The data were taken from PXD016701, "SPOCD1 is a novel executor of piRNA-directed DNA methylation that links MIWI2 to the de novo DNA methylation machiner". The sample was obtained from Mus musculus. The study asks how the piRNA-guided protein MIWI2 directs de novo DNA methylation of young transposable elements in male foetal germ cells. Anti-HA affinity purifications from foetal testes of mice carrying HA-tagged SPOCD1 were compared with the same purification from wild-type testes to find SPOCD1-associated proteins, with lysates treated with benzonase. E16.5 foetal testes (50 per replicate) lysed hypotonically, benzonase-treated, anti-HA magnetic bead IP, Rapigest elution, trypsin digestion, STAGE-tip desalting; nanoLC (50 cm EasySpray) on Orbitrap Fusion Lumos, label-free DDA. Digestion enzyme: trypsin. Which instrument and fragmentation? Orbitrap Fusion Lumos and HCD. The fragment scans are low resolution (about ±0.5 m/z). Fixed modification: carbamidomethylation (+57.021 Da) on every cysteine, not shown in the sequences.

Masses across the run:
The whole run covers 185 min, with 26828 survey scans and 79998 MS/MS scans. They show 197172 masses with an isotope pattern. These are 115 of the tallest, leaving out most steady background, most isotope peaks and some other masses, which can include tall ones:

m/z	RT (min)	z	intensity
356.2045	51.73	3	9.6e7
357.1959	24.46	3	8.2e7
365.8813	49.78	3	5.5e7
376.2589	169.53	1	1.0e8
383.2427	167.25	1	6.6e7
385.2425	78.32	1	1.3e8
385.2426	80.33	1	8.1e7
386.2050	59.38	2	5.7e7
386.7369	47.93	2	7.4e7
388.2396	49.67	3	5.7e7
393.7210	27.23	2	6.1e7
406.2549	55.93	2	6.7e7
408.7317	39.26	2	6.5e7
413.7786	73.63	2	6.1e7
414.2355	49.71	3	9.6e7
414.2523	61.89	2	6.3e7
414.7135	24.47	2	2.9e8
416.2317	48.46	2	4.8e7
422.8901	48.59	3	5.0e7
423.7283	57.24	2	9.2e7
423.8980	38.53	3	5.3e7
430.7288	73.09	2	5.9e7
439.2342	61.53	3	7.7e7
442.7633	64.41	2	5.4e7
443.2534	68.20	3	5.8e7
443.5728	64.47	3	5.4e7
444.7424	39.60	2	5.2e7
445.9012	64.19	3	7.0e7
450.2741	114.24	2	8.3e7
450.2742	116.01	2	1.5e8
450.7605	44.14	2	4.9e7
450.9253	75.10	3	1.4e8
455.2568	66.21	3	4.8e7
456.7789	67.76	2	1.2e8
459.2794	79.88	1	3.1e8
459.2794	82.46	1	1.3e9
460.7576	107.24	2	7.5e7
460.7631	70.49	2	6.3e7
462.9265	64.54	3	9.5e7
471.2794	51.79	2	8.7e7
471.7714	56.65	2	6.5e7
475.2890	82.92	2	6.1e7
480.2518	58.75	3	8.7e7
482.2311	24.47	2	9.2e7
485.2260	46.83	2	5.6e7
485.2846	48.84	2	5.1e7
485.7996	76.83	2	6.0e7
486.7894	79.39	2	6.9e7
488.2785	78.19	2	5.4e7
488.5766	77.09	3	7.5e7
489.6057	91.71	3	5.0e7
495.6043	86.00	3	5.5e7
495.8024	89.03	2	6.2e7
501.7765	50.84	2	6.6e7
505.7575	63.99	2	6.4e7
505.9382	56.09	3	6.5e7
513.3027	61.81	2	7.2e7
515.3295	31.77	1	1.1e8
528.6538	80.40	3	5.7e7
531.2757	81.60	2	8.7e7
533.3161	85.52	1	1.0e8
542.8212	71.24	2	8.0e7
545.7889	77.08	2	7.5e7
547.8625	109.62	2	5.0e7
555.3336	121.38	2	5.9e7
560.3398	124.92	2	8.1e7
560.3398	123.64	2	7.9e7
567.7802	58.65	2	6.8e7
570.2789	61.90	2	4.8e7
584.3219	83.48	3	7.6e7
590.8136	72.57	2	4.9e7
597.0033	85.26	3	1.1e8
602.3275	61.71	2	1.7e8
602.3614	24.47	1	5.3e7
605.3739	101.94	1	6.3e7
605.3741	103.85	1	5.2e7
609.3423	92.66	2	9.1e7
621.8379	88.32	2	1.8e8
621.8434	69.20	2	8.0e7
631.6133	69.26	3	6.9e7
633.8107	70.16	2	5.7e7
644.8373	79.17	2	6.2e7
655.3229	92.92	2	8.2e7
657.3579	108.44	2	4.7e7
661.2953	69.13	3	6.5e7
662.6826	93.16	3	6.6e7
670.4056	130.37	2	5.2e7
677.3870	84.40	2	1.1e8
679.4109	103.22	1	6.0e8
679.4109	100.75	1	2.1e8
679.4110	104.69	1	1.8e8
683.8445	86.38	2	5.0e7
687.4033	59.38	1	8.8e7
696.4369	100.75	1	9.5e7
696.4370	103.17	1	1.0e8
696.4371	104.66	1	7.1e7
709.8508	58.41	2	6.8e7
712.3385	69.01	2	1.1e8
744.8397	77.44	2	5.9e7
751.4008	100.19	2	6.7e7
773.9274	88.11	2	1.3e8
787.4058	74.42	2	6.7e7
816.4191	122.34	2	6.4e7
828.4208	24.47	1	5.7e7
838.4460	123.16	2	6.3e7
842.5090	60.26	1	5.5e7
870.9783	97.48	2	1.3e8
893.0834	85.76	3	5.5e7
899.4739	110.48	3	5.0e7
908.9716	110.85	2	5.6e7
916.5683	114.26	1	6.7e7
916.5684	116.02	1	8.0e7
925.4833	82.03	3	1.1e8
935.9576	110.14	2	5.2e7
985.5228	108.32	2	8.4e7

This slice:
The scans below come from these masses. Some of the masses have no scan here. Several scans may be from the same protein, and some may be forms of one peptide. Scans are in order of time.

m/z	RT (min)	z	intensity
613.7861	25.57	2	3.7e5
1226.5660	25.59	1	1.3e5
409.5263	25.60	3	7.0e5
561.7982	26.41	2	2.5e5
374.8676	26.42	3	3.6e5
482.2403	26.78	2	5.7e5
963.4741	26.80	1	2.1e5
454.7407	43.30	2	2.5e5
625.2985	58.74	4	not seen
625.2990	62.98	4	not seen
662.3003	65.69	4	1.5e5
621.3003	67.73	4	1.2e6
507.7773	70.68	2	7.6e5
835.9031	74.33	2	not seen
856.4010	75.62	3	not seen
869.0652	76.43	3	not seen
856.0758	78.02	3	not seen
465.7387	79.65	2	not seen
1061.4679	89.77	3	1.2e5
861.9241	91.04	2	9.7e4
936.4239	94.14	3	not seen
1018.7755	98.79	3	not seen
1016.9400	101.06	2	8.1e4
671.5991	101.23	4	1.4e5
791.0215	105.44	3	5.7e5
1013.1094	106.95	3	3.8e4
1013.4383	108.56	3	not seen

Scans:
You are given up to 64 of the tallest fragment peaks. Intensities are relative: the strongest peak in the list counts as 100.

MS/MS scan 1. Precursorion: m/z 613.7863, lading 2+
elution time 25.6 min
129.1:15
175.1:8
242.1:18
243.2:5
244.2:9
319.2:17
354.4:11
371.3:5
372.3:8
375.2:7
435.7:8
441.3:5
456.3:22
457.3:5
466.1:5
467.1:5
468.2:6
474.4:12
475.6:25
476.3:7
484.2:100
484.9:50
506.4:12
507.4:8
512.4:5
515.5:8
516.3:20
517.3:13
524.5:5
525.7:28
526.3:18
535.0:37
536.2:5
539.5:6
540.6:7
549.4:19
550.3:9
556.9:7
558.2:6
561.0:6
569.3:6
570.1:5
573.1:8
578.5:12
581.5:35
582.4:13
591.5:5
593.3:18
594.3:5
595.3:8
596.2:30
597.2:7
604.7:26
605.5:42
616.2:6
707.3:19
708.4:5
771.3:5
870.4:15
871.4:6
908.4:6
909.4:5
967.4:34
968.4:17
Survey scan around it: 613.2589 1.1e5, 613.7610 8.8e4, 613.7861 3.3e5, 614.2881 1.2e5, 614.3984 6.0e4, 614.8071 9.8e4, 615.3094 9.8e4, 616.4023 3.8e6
Annotated peaks: 175.1 is y1 | 242.1 is b3-H2O | 244.2 is y2-H2O | 319.2 is y3 | 354.4 is y6++ | 435.7 is y7++ | 456.3 is y4 | 457.3 is y4 M+1 | 484.2 is y8++ | 535.0 is y9++ | 578.5 is y10++ | 593.3 is y5 | 594.3 is y5 M+1 | 604.7 is p-H2O++ | 616.2 is b6-H2O | 707.3 is y6 | 708.4 is y6 M+1 | 771.3 is b7 | 870.4 is y7 | 871.4 is y7 M+1 | 908.4 is b8 | 967.4 is y8 | 968.4 is y8 M+1
Putative peptide: ASTPYNHHGSR [near certain]
Protein: Cleavage and polyadenylation specificity factor subunit 7 (Cpsf7, Q8BTV2)

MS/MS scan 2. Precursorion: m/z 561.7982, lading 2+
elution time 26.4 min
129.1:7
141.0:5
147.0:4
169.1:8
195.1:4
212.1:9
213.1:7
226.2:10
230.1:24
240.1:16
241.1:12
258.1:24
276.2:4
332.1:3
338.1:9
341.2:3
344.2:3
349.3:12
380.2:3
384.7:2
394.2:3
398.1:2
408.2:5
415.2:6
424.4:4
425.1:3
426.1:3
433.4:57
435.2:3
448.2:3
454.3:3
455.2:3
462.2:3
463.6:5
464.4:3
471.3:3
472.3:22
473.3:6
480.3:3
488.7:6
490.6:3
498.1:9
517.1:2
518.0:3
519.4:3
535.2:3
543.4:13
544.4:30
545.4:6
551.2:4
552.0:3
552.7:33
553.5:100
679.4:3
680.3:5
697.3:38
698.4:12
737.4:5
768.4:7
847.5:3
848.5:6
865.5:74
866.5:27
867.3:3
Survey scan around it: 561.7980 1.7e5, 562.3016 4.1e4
Annotated peaks: 129.1 is y1-H2O | 147.0 is y1 | 230.1 is a2 | 240.1 is b2-H2O | 258.1 is b2 | 338.1 is b3-NH3 | 349.3 is y6++ | 384.7 is y7++ | 398.1 is a4 | 408.2 is b4-H2O | 433.4 is y8++ | 454.3 is y4-H2O | 455.2 is y4-NH3 | 472.3 is y4 | 473.3 is y4 M+1 | 498.1 is y9++ | 552.7 is p-H2O++ | 679.4 is y6-H2O | 680.3 is y6-NH3 | 697.3 is y6 | 698.4 is y6 M+1 | 768.4 is y7 | 847.5 is y8-H2O | 848.5 is y8-NH3 | 865.5 is y8 | 866.5 is y8 M+1
Putative peptide: QEPAPKPNNK [near certain]
Protein: Cleavage and polyadenylation specificity factor subunit 7 (Cpsf7, Q8BTV2)

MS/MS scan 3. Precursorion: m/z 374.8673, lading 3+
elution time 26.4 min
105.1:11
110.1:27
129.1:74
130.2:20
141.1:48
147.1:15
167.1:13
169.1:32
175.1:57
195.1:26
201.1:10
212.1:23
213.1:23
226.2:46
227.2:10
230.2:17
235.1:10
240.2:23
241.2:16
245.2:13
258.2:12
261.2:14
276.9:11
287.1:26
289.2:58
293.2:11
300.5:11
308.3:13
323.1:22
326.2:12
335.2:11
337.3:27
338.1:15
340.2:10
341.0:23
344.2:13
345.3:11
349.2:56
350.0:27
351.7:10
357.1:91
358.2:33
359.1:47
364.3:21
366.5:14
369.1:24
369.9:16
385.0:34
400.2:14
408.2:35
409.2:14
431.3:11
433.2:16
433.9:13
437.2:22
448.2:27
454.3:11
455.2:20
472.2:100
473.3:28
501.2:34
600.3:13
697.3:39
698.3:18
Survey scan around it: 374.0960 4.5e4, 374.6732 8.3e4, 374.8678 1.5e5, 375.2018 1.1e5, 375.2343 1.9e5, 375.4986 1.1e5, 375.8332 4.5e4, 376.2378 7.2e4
The same neutral mass as scan 2, in a different charge state and at about the same time. The peaks in common include that scan's b2, y1, y4, y6, y6++, y7++ and y8++.
Annotated peaks: 129.1 is y1-H2O | 147.1 is y1 | 230.2 is a2 | 258.2 is b2 | 261.2 is y2 | 289.2 is y8+++ | 326.2 is b6++ | 349.2 is y6++ | 357.1 is y3-H2O | 369.1 is p-H2O+++ | 385.0 is y7++ | 408.2 is b4-H2O | 433.2 is y8++ | 454.3 is y4-H2O | 472.2 is y4 | 473.3 is y4 M+1 | 600.3 is y5 | 697.3 is y6 | 698.3 is y6 M+1
Putative peptide: QEPAPKPNNK [near certain]
Protein: Cleavage and polyadenylation specificity factor subunit 7 (Cpsf7, Q8BTV2)

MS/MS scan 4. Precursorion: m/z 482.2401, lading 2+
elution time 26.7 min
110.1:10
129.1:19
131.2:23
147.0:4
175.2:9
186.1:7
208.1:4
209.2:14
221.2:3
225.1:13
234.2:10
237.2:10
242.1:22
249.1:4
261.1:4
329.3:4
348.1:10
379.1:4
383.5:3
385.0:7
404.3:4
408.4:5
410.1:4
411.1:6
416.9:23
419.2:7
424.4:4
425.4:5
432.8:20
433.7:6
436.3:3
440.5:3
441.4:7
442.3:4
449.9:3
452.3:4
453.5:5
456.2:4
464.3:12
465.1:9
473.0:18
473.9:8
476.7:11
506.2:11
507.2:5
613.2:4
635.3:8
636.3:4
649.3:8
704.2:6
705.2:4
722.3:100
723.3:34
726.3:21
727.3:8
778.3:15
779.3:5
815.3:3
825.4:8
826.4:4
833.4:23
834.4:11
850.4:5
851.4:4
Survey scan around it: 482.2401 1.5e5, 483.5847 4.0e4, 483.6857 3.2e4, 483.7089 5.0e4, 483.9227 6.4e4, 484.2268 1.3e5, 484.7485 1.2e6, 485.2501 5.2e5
Annotated peaks: 129.1 is y1-H2O | 147.0 is y1 | 186.1 is y2-H2O | 225.1 is b2-NH3 | 242.1 is b2 | 261.1 is y3 | 329.3 is b3 | 348.1 is y4 | 416.9 is y9-H2O++ | 419.2 is y5 | 473.0 is p-H2O++ | 506.2 is y6 | 635.3 is y7 | 636.3 is y7 M+1 | 704.2 is y8-H2O | 722.3 is y8 | 723.3 is y8 M+1 | 833.4 is y9-NH3 | 834.4 is y9-NH3 M+1 | 850.4 is y9
Putative peptide: LQSESASGGK [near certain]
Protein: Exosome RNA helicase MTR4 (Mtrex, Q9CZU3)

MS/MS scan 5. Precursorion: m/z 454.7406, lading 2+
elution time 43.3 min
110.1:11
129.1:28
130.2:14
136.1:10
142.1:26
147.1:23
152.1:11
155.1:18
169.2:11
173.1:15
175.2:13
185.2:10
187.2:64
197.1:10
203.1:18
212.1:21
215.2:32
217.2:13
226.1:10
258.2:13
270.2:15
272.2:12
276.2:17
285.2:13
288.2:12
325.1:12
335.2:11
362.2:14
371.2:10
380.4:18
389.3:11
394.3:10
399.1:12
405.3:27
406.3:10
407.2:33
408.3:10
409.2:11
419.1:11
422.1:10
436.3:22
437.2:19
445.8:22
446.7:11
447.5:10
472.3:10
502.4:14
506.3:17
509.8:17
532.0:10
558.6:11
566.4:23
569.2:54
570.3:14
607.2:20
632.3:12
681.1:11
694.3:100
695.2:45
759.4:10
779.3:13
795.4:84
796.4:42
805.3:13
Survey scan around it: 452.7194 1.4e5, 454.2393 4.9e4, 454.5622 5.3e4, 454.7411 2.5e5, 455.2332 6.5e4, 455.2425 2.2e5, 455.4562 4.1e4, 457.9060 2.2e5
Annotated peaks: 129.1 is y1-H2O | 147.1 is y1 | 187.2 is a2 | 197.1 is b2-H2O | 215.2 is b2 | 258.2 is y2-H2O | 276.2 is y2 | 407.2 is y3 | 408.3 is y3 M+1 | 445.8 is p-H2O++ | 502.4 is b5 | 506.3 is y4 | 607.2 is y5 | 694.3 is y6 | 695.2 is y6 M+1 | 795.4 is y7 | 796.4 is y7 M+1
Putative peptide: LTSTVMEK [near certain]
Protein: Cell division cycle protein 16 homolog (Cdc16, Q8R349)

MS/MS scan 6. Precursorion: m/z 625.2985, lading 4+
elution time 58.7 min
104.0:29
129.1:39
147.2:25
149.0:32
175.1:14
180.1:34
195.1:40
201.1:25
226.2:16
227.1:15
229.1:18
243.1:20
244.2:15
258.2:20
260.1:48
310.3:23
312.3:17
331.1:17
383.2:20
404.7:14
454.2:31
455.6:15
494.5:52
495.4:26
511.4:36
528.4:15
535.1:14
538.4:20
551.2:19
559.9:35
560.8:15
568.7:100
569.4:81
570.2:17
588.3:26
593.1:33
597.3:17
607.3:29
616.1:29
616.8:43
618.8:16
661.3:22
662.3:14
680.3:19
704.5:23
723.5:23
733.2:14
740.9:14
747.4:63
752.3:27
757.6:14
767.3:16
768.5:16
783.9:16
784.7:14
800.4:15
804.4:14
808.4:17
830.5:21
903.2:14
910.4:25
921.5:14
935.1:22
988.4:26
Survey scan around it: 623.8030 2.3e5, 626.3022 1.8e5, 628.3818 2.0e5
Annotated peaks: 104.0 is Imm-M | 175.1 is y1 | 243.1 is b2-NH3 | 260.1 is b2 | 312.3 is y2 | 331.1 is b3 | 383.2 is y3 | 511.4 is y4 | 568.7 is y10++ | 607.3 is y5-NH3 | 618.8 is y11++ | 704.5 is y13++ or y19+++ | 723.5 is y20+++ | 747.4 is y21+++ | 752.3 is y6 | 768.5 is y14++ | 910.4 is y8 | 935.1 is y17++
Putative peptide: MQAGEIGEM(+15.99)KDGVPEGTQLQAHR [near certain]
Protein: Y-box-binding protein 3 (Ybx3, Q9JKB3)

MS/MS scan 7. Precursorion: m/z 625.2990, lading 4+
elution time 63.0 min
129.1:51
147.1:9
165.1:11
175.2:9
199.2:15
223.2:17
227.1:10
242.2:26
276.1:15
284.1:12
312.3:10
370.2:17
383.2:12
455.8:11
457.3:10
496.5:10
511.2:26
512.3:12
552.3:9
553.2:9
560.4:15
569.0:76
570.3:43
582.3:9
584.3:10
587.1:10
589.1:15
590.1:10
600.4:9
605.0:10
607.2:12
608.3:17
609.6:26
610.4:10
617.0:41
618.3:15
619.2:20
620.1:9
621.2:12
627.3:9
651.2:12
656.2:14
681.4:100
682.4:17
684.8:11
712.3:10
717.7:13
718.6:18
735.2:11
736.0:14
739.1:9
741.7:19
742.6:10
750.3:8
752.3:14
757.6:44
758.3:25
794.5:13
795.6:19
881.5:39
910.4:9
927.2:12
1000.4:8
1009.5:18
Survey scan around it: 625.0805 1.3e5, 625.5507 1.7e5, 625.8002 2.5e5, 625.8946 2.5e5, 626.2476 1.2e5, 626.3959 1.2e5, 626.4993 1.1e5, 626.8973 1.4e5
Same precursor as scan 6, but 4 min later. A modification may sit on another residue here, which would move the fragments between the two sites. Recurring here: that scan's y1, y2, y3, y4, y6, y8 and y10++.
Annotated peaks: 175.2 is y1 | 276.1 is b2 | 312.3 is y2 | 383.2 is y3 | 511.2 is y4 | 569.0 is y10++ | 752.3 is y6 | 910.4 is y8 | 927.2 is y17++
Putative peptide: M(+15.99)QAGEIGEMKDGVPEGTQLQAHR [very likely]; alternatively MQAGEIGEM(+15.99)KDGVPEGTQLQAHR [long shot]
The peaks do not settle the modification site.
Protein: Y-box-binding protein 3 (Ybx3, Q9JKB3)

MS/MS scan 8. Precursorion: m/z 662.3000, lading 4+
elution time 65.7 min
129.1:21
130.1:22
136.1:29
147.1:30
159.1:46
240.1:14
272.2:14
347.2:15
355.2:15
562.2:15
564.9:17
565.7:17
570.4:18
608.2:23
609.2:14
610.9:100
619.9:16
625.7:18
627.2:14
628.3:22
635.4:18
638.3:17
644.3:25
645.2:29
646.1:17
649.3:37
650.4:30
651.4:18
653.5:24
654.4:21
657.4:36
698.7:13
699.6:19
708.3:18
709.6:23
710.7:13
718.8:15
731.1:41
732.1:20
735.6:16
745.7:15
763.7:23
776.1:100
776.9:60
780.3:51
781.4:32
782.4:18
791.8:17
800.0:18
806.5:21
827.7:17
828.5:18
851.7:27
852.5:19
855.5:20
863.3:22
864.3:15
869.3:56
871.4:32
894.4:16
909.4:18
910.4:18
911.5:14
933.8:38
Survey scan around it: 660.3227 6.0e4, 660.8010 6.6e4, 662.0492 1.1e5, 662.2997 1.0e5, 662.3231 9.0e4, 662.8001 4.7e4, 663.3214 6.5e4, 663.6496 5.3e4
Annotated peaks: 129.1 is y1-H2O | 136.1 is Imm-Y | 147.1 is y1 | 159.1 is Imm-W | 347.2 is y3 | 562.2 is y5 | 635.4 is b5 | 649.3 is y6 | 776.1 is b14++ | 780.3 is y7 | 781.4 is y7 M+1 | 806.5 is b7 | 869.3 is b15++ | 909.4 is y8 | 933.8 is b16++
Putative peptide: YLKDDNGSRDPSSDWEMSQSSIK as its M+1 isotope [very likely]; alternatively YLKDDN(+0.98)GSRDPSSDWEMSQSSIK [long shot]
Either deamidation, or the instrument picked a heavier isotope.
Protein: Cell division cycle protein 16 homolog (Cdc16, Q8R349)

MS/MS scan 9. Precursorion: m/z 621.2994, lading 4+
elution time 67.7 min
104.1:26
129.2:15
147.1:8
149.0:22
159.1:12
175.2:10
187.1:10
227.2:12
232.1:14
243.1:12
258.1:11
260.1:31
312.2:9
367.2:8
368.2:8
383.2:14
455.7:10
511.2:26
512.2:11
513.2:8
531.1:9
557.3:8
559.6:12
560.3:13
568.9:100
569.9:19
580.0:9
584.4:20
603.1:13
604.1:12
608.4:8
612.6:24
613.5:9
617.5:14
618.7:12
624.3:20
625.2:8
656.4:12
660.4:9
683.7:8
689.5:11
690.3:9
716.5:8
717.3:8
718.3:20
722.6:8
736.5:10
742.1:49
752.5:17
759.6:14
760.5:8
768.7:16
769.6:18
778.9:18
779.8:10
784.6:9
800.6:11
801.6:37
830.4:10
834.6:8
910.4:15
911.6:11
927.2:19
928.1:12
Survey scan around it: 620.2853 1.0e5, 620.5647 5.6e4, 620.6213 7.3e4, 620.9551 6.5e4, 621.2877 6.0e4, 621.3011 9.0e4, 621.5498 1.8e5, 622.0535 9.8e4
Compared with scan 6, the neutral mass is about 16.00 Da lighter. Recurring here: that scan's y1, y2, y3, y4, y6, y8, y10++ and y14++. Moved by the same mass, divided by the ion's charge: scan 6's y17++ to 927.2, y21+++ to 742.1.
Annotated peaks: 104.1 is Imm-M | 175.2 is y1 | 232.1 is a2 | 243.1 is b2-NH3 | 260.1 is b2 | 312.2 is y2 | 383.2 is y3 | 511.2 is y4 | 512.2 is y4 M+1 | 568.9 is y10++ | 624.3 is y5 | 625.2 is y5 M+1 | 722.6 is b14++ | 742.1 is y21+++ | 752.5 is y6 | 768.7 is y14++ | 910.4 is y8 | 911.6 is y8 M+1 | 927.2 is y17++
Putative peptide: MQAGEIGEMKDGVPEGTQLQAHR [near certain]
Protein: Y-box-binding protein 3 (Ybx3, Q9JKB3)

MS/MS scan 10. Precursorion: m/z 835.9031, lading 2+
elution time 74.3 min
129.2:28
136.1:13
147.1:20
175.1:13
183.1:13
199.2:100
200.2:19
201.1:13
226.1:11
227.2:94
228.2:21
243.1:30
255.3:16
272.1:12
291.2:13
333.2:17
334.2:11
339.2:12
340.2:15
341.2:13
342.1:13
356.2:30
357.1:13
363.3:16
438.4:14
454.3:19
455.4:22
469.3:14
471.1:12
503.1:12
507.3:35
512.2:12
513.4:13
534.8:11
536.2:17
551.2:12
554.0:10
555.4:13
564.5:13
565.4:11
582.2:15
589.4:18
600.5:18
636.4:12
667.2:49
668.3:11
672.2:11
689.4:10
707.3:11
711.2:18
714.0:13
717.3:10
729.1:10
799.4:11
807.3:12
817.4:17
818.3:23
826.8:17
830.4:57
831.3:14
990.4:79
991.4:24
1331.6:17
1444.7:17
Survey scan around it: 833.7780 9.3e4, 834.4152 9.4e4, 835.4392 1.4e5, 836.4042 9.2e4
Annotated peaks: 136.1 is Imm-Y | 175.1 is y1 | 199.2 is a2 | 227.2 is b2 | 340.2 is b3 | 363.3 is y3 | 454.3 is b4 | 507.3 is y5 | 667.2 is y6 | 668.3 is y6 M+1 | 826.8 is p-H2O++ | 830.4 is y7 | 831.3 is y7 M+1 | 990.4 is y8 | 991.4 is y8 M+1 | 1331.6 is y11 | 1444.7 is y12
Putative peptide: IILNQVCYCGSTSR [near certain]
Protein: Transcriptional repressor NF-X1 (Nfx1, B1AY10)

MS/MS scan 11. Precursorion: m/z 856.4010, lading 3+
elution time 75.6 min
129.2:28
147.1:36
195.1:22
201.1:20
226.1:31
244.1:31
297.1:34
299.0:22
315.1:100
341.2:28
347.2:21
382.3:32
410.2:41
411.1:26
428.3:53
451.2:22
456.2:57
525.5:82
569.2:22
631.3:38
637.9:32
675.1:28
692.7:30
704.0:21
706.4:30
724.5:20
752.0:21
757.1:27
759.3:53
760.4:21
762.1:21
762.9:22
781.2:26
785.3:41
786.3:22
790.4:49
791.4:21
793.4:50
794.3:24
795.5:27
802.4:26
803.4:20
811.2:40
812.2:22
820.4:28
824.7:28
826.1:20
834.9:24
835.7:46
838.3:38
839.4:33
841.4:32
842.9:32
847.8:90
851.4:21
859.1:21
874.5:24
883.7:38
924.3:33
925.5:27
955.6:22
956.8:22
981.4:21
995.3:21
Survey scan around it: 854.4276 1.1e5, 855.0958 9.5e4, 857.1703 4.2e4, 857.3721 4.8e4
Annotated peaks: 147.1 is y1 | 226.1 is b2-H2O | 244.1 is b2 | 297.1 is b3-H2O | 315.1 is b3 | 341.2 is y3 | 410.2 is b4-H2O | 428.3 is b4 | 456.2 is y4 | 569.2 is y5 | 706.4 is y6 | 752.0 is y21+++ | 762.1 is y14++ | 785.3 is b7-NH3 | 786.3 is b7-NH3 M+1 | 790.4 is y15++ | 793.4 is y7 | 794.3 is y7 M+1 | 802.4 is b7 | 847.8 is y16++ | 874.5 is y17-H2O++ | 883.7 is y17++ | 924.3 is y8 | 995.3 is y9
Putative peptide: ENALVQM(+15.99)ADGSQAQLAMSHLN(+0.98)GHK [near certain]
Protein: Polypyrimidine tract-binding protein 1 (Ptbp1, P17225)

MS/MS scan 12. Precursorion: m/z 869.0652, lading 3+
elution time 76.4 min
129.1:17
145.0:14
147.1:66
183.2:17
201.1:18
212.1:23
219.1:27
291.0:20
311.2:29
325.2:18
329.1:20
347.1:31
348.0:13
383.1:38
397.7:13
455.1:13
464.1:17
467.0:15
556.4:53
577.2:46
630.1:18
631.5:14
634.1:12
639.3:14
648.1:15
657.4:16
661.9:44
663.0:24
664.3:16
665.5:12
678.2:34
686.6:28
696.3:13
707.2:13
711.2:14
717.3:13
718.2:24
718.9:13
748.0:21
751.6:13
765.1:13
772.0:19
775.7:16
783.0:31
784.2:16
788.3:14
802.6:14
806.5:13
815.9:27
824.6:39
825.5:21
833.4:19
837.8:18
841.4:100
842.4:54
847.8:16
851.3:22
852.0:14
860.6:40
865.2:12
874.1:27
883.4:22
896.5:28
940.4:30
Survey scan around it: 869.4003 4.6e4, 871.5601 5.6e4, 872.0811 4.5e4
Annotated peaks: 311.2 is b2 | 464.1 is y3 | 556.4 is b9++ | 577.2 is y4 | 661.9 is b11++ | 678.2 is y5 | 717.3 is a6 | 748.0 is y12++ | 783.0 is b13++ | 824.6 is b14-H2O++ | 833.4 is b14++ | 841.4 is y6 | 842.4 is y6 M+1 | 940.4 is y7
Putative peptide: M(+15.99)YSHPLHNDPNLETVYTLCER [near certain]
Protein: Exosome RNA helicase MTR4 (Mtrex, Q9CZU3)

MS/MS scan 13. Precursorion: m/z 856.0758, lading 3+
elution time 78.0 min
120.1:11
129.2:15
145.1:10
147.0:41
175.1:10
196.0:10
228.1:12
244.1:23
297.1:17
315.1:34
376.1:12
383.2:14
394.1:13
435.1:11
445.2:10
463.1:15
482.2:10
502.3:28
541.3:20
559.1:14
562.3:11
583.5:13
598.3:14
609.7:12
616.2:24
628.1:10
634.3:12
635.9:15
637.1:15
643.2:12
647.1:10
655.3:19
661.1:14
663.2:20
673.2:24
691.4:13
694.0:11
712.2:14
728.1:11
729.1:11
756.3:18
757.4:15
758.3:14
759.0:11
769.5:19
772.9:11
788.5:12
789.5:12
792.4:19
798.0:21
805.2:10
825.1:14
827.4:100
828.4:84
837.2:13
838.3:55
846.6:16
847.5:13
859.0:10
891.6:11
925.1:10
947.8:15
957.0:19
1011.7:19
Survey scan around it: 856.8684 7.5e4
Against scan 11, this peptide measures about 0.98 Da lighter. Shared peaks include scan 11's b2, b3 and y1.
Annotated peaks: 147.0 is y1 | 228.1 is y4++ | 244.1 is b2 | 297.1 is b3-H2O | 315.1 is b3 | 562.3 is y10++ | 655.3 is b6 | 769.5 is y14++ | 792.4 is y7 | 798.0 is y15++
Putative peptide: ENALVQMADGSQAQLAM(+15.99)SHLNGHK [very likely]
Protein: Polypyrimidine tract-binding protein 1 (Ptbp1, P17225)

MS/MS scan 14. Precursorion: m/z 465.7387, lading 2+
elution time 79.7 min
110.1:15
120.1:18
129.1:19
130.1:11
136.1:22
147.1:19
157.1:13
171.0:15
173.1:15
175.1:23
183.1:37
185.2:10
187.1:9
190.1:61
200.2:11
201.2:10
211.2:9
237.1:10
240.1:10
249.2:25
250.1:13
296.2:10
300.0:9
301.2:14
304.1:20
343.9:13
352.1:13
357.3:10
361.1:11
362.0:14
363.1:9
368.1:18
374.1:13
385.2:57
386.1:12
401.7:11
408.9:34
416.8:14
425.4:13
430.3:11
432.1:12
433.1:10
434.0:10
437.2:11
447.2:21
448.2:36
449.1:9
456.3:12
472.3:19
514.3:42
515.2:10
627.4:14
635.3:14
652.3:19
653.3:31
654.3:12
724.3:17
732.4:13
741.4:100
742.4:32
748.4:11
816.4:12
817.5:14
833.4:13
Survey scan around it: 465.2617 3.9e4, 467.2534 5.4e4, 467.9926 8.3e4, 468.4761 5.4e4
Annotated peaks: 157.1 is y1-H2O | 175.1 is y1 | 190.1 is b1 | 304.1 is b2 | 385.2 is y3 | 386.1 is y3 M+1 | 514.3 is y4 | 515.2 is y4 M+1 | 627.4 is y5 | 724.3 is y6-NH3 | 741.4 is y6 | 742.4 is y6 M+1
Putative peptide: (+42.01)-M(+15.99)NLEPLR [near certain]
Protein: Cell division cycle protein 16 homolog (Cdc16, Q8R349)

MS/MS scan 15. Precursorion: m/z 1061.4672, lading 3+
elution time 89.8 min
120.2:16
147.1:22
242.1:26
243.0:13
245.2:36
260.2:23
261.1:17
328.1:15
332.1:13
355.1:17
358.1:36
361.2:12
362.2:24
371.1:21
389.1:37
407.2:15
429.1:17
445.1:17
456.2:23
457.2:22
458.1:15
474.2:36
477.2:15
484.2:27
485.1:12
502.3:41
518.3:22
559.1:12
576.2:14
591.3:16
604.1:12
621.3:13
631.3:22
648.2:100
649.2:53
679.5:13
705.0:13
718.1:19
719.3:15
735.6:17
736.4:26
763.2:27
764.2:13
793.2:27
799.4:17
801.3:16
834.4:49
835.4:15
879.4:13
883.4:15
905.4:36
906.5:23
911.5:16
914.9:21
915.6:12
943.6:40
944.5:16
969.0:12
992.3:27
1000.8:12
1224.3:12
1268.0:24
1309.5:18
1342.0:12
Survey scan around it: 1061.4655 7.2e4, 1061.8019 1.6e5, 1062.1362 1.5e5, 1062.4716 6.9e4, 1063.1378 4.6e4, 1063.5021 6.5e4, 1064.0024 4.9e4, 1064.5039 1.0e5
Annotated peaks: 120.2 is Imm-F | 147.1 is y1 | 242.1 is b3-H2O | 260.2 is b3 | 362.2 is y3 | 371.1 is b4-H2O | 389.1 is b4 | 474.2 is a5 | 477.2 is y4 | 484.2 is b5-H2O | 485.1 is b5-H2O M+1 | 502.3 is b5 | 591.3 is y5 | 621.3 is a6 | 631.3 is y6-NH3 or b6-H2O | 648.2 is y6 | 736.4 is b7 or y15++ | 763.2 is y7 | 764.2 is y7 M+1 | 793.2 is y16++ | 834.4 is y8 | 835.4 is y8 M+1 | 905.4 is y9 | 906.5 is y9 M+1 | 914.9 is y18++ | 943.6 is y19++ | 992.3 is y10 | 1000.8 is y20++ | 1224.3 is y24++ | 1268.0 is b25++ or y25++
Putative peptide: GSDELFSTCVSNGPFIM(+15.99)SSSASAAN(+0.98)GNDSKK [near certain]
Protein: Polypyrimidine tract-binding protein 1 (Ptbp1, P17225)

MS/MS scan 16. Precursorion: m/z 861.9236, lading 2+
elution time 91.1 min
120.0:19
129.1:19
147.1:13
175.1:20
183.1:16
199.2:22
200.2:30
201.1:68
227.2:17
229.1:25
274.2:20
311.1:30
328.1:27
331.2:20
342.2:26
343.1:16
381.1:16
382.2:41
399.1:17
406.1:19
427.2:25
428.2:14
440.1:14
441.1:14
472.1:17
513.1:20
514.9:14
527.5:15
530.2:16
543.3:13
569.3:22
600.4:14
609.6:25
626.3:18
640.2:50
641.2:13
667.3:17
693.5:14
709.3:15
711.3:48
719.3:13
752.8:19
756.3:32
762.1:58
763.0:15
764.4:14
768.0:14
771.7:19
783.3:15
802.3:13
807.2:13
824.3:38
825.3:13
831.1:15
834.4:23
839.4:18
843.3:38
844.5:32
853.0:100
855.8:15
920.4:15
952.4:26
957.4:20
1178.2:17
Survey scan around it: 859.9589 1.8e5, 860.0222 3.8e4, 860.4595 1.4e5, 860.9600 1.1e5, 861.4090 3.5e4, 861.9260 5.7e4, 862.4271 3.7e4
Annotated peaks: 175.1 is y1 | 183.1 is b2-NH3 | 200.2 is b2 | 229.1 is y2-NH3 | 311.1 is b3-NH3 | 328.1 is b3 | 381.1 is b4-H2O | 382.2 is b4-NH3 | 399.1 is b4 | 406.1 is y3 | 513.1 is b5-NH3 | 530.2 is b5 | 569.3 is y4 | 626.3 is b6-NH3 | 640.2 is y5 | 641.2 is y5 M+1 | 711.3 is y6 | 824.3 is y7 | 825.3 is y7 M+1 | 853.0 is p-H2O++ | 952.4 is y8
Putative peptide: QAQAMIQQLAAYCAR [near certain]
Protein: Probable ATP-dependent RNA helicase DDX56 (Ddx56, Q9D0R4)

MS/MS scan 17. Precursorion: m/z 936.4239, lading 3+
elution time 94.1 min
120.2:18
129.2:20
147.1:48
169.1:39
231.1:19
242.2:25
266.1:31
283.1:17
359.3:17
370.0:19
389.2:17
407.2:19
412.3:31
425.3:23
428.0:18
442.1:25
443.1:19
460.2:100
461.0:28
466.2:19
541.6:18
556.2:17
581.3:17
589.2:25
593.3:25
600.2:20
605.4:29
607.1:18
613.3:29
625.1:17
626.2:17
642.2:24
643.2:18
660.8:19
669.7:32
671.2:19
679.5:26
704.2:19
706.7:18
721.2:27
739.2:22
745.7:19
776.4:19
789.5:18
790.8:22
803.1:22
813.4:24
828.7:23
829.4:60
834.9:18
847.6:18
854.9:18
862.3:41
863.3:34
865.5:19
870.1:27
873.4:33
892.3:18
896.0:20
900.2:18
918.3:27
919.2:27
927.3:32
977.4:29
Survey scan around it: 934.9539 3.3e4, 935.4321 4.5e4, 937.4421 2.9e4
Annotated peaks: 147.1 is y1 | 242.2 is b2 | 442.1 is b4 or y4-H2O | 460.2 is y4 | 461.0 is y4 M+1 | 589.2 is y5 | 704.2 is y6 | 813.4 is b7 | 847.6 is y16++ | 862.3 is y8 | 977.4 is y9
Putative peptide: LQAELEEGENPVSAFQSDGTDEPESK as its M+1 isotope [very likely]
Protein: Nonsense-mediated mRNA decay factor SMG5 (Smg5, Q6ZPY2)

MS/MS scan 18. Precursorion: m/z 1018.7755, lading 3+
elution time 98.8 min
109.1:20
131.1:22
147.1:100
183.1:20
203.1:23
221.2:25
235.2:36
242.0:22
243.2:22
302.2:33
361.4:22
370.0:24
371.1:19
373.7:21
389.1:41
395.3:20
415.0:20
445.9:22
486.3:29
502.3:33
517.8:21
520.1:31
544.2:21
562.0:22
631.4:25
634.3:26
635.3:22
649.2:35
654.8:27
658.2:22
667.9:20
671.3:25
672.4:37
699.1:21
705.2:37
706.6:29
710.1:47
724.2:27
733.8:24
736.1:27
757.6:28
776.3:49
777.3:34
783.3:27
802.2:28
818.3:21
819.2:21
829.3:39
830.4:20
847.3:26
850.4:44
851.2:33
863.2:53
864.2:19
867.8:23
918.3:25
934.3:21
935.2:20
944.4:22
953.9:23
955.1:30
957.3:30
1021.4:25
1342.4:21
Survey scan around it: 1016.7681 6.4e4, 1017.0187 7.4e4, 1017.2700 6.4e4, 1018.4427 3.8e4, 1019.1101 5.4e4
Annotated peaks: 147.1 is y1 | 242.0 is b3-H2O | 389.1 is b4 | 502.3 is b5 | 520.1 is y5 | 634.3 is y6 | 649.2 is b6 | 705.2 is y7 | 736.1 is b7 | 776.3 is y8 | 802.2 is y16++ | 819.2 is b8-H2O | 847.3 is b16-H2O++ | 850.4 is y17++ | 863.2 is y9 | 864.2 is y9 M+1 | 934.3 is y10 | 1021.4 is y11 | 1342.4 is y14
Putative peptide: GSDELFSTCVSNGPFIM(+15.99)SSSASAANGNDSK as its M+1 isotope [near certain]
Protein: Polypyrimidine tract-binding protein 1 (Ptbp1, P17225)

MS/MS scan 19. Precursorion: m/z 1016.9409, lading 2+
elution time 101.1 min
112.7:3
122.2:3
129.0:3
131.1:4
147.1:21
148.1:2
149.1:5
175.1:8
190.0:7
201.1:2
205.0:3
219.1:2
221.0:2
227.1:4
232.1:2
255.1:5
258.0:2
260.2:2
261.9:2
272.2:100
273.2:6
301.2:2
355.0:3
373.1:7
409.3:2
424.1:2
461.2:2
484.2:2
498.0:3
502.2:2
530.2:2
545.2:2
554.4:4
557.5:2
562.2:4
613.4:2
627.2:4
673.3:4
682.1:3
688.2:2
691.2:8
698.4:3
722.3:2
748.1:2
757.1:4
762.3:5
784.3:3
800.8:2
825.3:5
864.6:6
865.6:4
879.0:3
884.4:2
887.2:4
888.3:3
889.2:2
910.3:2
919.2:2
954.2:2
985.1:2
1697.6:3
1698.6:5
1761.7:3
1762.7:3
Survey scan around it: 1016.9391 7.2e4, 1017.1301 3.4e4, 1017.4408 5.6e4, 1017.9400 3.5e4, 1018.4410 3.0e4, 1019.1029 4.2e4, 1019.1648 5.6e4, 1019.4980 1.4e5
Annotated peaks: 175.1 is y1 | 190.0 is b1 | 255.1 is y2-NH3 | 272.2 is y2 | 545.2 is b4-NH3 | 562.2 is b4 | 688.2 is y6 | 691.2 is b5 | 762.3 is b6 | 825.3 is y7 | 1761.7 is b15 | 1762.7 is b15 M+1
Putative peptide: (+42.01)-M(+15.99)EDQEALGFEHMGLDPR [near certain]
Protein: Probable ATP-dependent RNA helicase DDX56 (Ddx56, Q9D0R4)

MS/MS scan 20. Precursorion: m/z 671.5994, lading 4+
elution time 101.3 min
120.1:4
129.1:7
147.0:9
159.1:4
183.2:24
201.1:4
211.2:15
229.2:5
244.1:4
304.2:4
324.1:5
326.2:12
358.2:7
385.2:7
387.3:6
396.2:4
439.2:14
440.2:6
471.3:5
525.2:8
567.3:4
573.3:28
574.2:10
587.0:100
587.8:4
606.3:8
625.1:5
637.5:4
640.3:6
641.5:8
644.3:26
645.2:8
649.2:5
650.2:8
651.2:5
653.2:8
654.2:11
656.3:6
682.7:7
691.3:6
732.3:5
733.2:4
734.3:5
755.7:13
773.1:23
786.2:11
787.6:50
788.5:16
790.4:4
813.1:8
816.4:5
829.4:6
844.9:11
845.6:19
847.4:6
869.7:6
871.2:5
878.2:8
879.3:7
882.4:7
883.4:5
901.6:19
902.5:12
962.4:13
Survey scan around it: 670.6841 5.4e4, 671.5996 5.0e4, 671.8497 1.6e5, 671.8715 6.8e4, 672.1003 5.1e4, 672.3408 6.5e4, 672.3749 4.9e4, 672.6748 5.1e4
Annotated peaks: 120.1 is Imm-F | 147.0 is y1 | 304.2 is b2 | 573.3 is y5 or b5 | 644.3 is a6 | 654.2 is b6-H2O | 787.6 is y14++ | 816.4 is y7 | 844.9 is y15++ | 882.4 is b8 | 883.4 is b8 M+1 | 901.6 is y16++
Putative peptide: RFPDGVPLLDPIDDM(+15.99)GIQDQGLKK [near certain]
Protein: Exosome RNA helicase MTR4 (Mtrex, Q9CZU3)

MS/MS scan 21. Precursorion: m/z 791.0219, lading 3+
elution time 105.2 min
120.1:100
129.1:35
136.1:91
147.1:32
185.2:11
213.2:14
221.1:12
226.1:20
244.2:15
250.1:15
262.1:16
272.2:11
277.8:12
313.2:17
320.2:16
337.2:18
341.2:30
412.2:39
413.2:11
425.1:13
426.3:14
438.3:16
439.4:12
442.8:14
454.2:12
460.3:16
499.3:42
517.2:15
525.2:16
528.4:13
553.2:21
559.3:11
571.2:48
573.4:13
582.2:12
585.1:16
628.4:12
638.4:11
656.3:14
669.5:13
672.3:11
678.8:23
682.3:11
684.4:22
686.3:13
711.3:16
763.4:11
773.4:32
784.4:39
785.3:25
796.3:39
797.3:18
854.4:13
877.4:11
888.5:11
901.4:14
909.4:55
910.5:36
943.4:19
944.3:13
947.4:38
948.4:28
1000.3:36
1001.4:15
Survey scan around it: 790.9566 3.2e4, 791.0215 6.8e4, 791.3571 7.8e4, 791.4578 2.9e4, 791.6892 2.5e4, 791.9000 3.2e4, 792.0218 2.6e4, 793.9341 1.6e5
Annotated peaks: no ion series assigned
Putative peptide: no reliable match

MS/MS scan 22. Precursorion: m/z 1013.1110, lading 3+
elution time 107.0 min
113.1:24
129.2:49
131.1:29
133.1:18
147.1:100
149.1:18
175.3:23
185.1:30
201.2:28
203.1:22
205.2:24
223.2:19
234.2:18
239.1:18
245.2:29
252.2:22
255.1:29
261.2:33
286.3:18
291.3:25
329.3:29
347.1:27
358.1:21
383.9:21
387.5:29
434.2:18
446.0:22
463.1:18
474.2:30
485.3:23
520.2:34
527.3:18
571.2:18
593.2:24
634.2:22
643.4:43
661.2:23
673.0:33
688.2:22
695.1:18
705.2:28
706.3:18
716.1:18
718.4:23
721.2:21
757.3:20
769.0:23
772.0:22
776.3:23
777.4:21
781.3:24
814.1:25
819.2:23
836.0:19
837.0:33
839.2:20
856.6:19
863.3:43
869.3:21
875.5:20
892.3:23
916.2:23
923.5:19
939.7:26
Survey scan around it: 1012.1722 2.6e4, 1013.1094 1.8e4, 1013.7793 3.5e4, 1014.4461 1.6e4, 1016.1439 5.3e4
Annotated peaks: 147.1 is y1 | 234.2 is y2 | 463.1 is y4 | 520.2 is y5 | 634.2 is y6 | 688.2 is y7-NH3 | 705.2 is y7 | 776.3 is y8 | 856.6 is b16++ | 863.3 is y9
Putative peptide: GSDELFSTCVSNGPFIMSSSASAANGNDSK [very likely]
Protein: Polypyrimidine tract-binding protein 1 (Ptbp1, P17225)

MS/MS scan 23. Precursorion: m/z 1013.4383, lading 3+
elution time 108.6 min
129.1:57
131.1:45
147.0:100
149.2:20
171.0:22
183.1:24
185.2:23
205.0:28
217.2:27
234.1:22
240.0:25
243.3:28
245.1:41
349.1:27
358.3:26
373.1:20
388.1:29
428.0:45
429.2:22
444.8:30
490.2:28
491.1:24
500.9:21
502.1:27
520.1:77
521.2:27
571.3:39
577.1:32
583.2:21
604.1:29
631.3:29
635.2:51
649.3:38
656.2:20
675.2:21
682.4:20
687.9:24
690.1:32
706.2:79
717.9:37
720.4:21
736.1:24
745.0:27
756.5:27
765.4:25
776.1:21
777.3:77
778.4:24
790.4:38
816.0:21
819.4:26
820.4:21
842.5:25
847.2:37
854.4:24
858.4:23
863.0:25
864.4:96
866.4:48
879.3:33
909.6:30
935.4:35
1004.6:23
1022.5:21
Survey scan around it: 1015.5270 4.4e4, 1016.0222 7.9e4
Relative to scan 22, this peptide measures about 0.98 Da heavier. Recurring here: that scan's y1, y2 and y5.
Annotated peaks: 129.1 is y1-H2O | 147.0 is y1 | 234.1 is y2 | 349.1 is y3 | 502.1 is b5 | 520.1 is y5 | 521.2 is y5 M+1 | 631.3 is b6-H2O | 635.2 is y6 | 649.3 is b6 | 706.2 is y7 | 736.1 is b7 | 777.3 is y8 | 778.4 is y8 M+1 | 819.4 is b8-H2O | 864.4 is y9 | 935.4 is y10 | 1022.5 is y11
Putative peptide: GSDELFSTCVSNGPFIMSSSASAAN(+0.98)GNDSK [very likely]; alternatively GSDELFSTCVSNGPFIMSSSASAANGN(+0.98)DSK [long shot]
The peaks do not settle the modification site.
Protein: Polypyrimidine tract-binding protein 1 (Ptbp1, P17225)

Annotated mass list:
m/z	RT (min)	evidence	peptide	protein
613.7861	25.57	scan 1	ASTPYNHHGSR	Cpsf7
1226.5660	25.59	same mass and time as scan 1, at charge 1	ASTPYNHHGSR	Cpsf7
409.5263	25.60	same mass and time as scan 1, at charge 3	ASTPYNHHGSR	Cpsf7
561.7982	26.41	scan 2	QEPAPKPNNK	Cpsf7
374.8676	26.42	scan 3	QEPAPKPNNK	Cpsf7
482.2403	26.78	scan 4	LQSESASGGK	Mtrex
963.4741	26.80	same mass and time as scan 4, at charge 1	LQSESASGGK	Mtrex
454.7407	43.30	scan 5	LTSTVMEK	Cdc16
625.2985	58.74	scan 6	MQAGEIGEM(+15.99)KDGVPEGTQLQAHR	Ybx3
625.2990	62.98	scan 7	M(+15.99)QAGEIGEMKDGVPEGTQLQAHR (site uncertain)	Ybx3
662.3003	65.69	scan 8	YLKDDNGSRDPSSDWEMSQSSIK as its M+1 isotope	Cdc16
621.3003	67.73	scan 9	MQAGEIGEMKDGVPEGTQLQAHR	Ybx3
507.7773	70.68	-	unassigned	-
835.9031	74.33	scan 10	IILNQVCYCGSTSR	Nfx1
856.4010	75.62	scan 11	ENALVQM(+15.99)ADGSQAQLAMSHLN(+0.98)GHK	Ptbp1
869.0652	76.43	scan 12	M(+15.99)YSHPLHNDPNLETVYTLCER	Mtrex
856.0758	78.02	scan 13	ENALVQMADGSQAQLAM(+15.99)SHLNGHK	Ptbp1
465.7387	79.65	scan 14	(+42.01)-M(+15.99)NLEPLR	Cdc16
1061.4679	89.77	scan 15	GSDELFSTCVSNGPFIM(+15.99)SSSASAAN(+0.98)GNDSKK	Ptbp1
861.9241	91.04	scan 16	QAQAMIQQLAAYCAR	Ddx56
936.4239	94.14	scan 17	LQAELEEGENPVSAFQSDGTDEPESK as its M+1 isotope	Smg5
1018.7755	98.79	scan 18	GSDELFSTCVSNGPFIM(+15.99)SSSASAANGNDSK as its M+1 isotope	Ptbp1
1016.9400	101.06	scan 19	(+42.01)-M(+15.99)EDQEALGFEHMGLDPR	Ddx56
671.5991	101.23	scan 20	RFPDGVPLLDPIDDM(+15.99)GIQDQGLKK	Mtrex
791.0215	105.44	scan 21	unassigned	-
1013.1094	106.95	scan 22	GSDELFSTCVSNGPFIMSSSASAANGNDSK	Ptbp1
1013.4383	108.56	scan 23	GSDELFSTCVSNGPFIMSSSASAAN(+0.98)GNDSK (site uncertain)	Ptbp1

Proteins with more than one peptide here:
- Scans 1, 2 and 3: 2 peptides of Cleavage and polyadenylation specificity factor subunit 7 (Cpsf7, Q8BTV2). These scans cover residues 57-66 and 313-323 of its 471 residues.
- Scans 4, 12 and 20: 3 peptides of Exosome RNA helicase MTR4 (Mtrex, Q9CZU3). These scans cover residues 50-59, 767-790 and 802-822 of its 1040 residues.
- Scans 5, 8 and 14: 3 peptides of Cell division cycle protein 16 homolog (Cdc16, Q8R349). These scans cover residues 1-7, 107-129 and 253-260 of its 620 residues.
- Scans 11, 13, 15, 18, 22 and 23: 3 peptides of Polypyrimidine tract-binding protein 1 (Ptbp1, P17225). These scans cover residues 15-45 and 399-422 of its 555 residues.
- Scans 16 and 19: 2 peptides of Probable ATP-dependent RNA helicase DDX56 (Ddx56, Q9D0R4). These scans cover residues 1-17 and 97-111 of its 546 residues.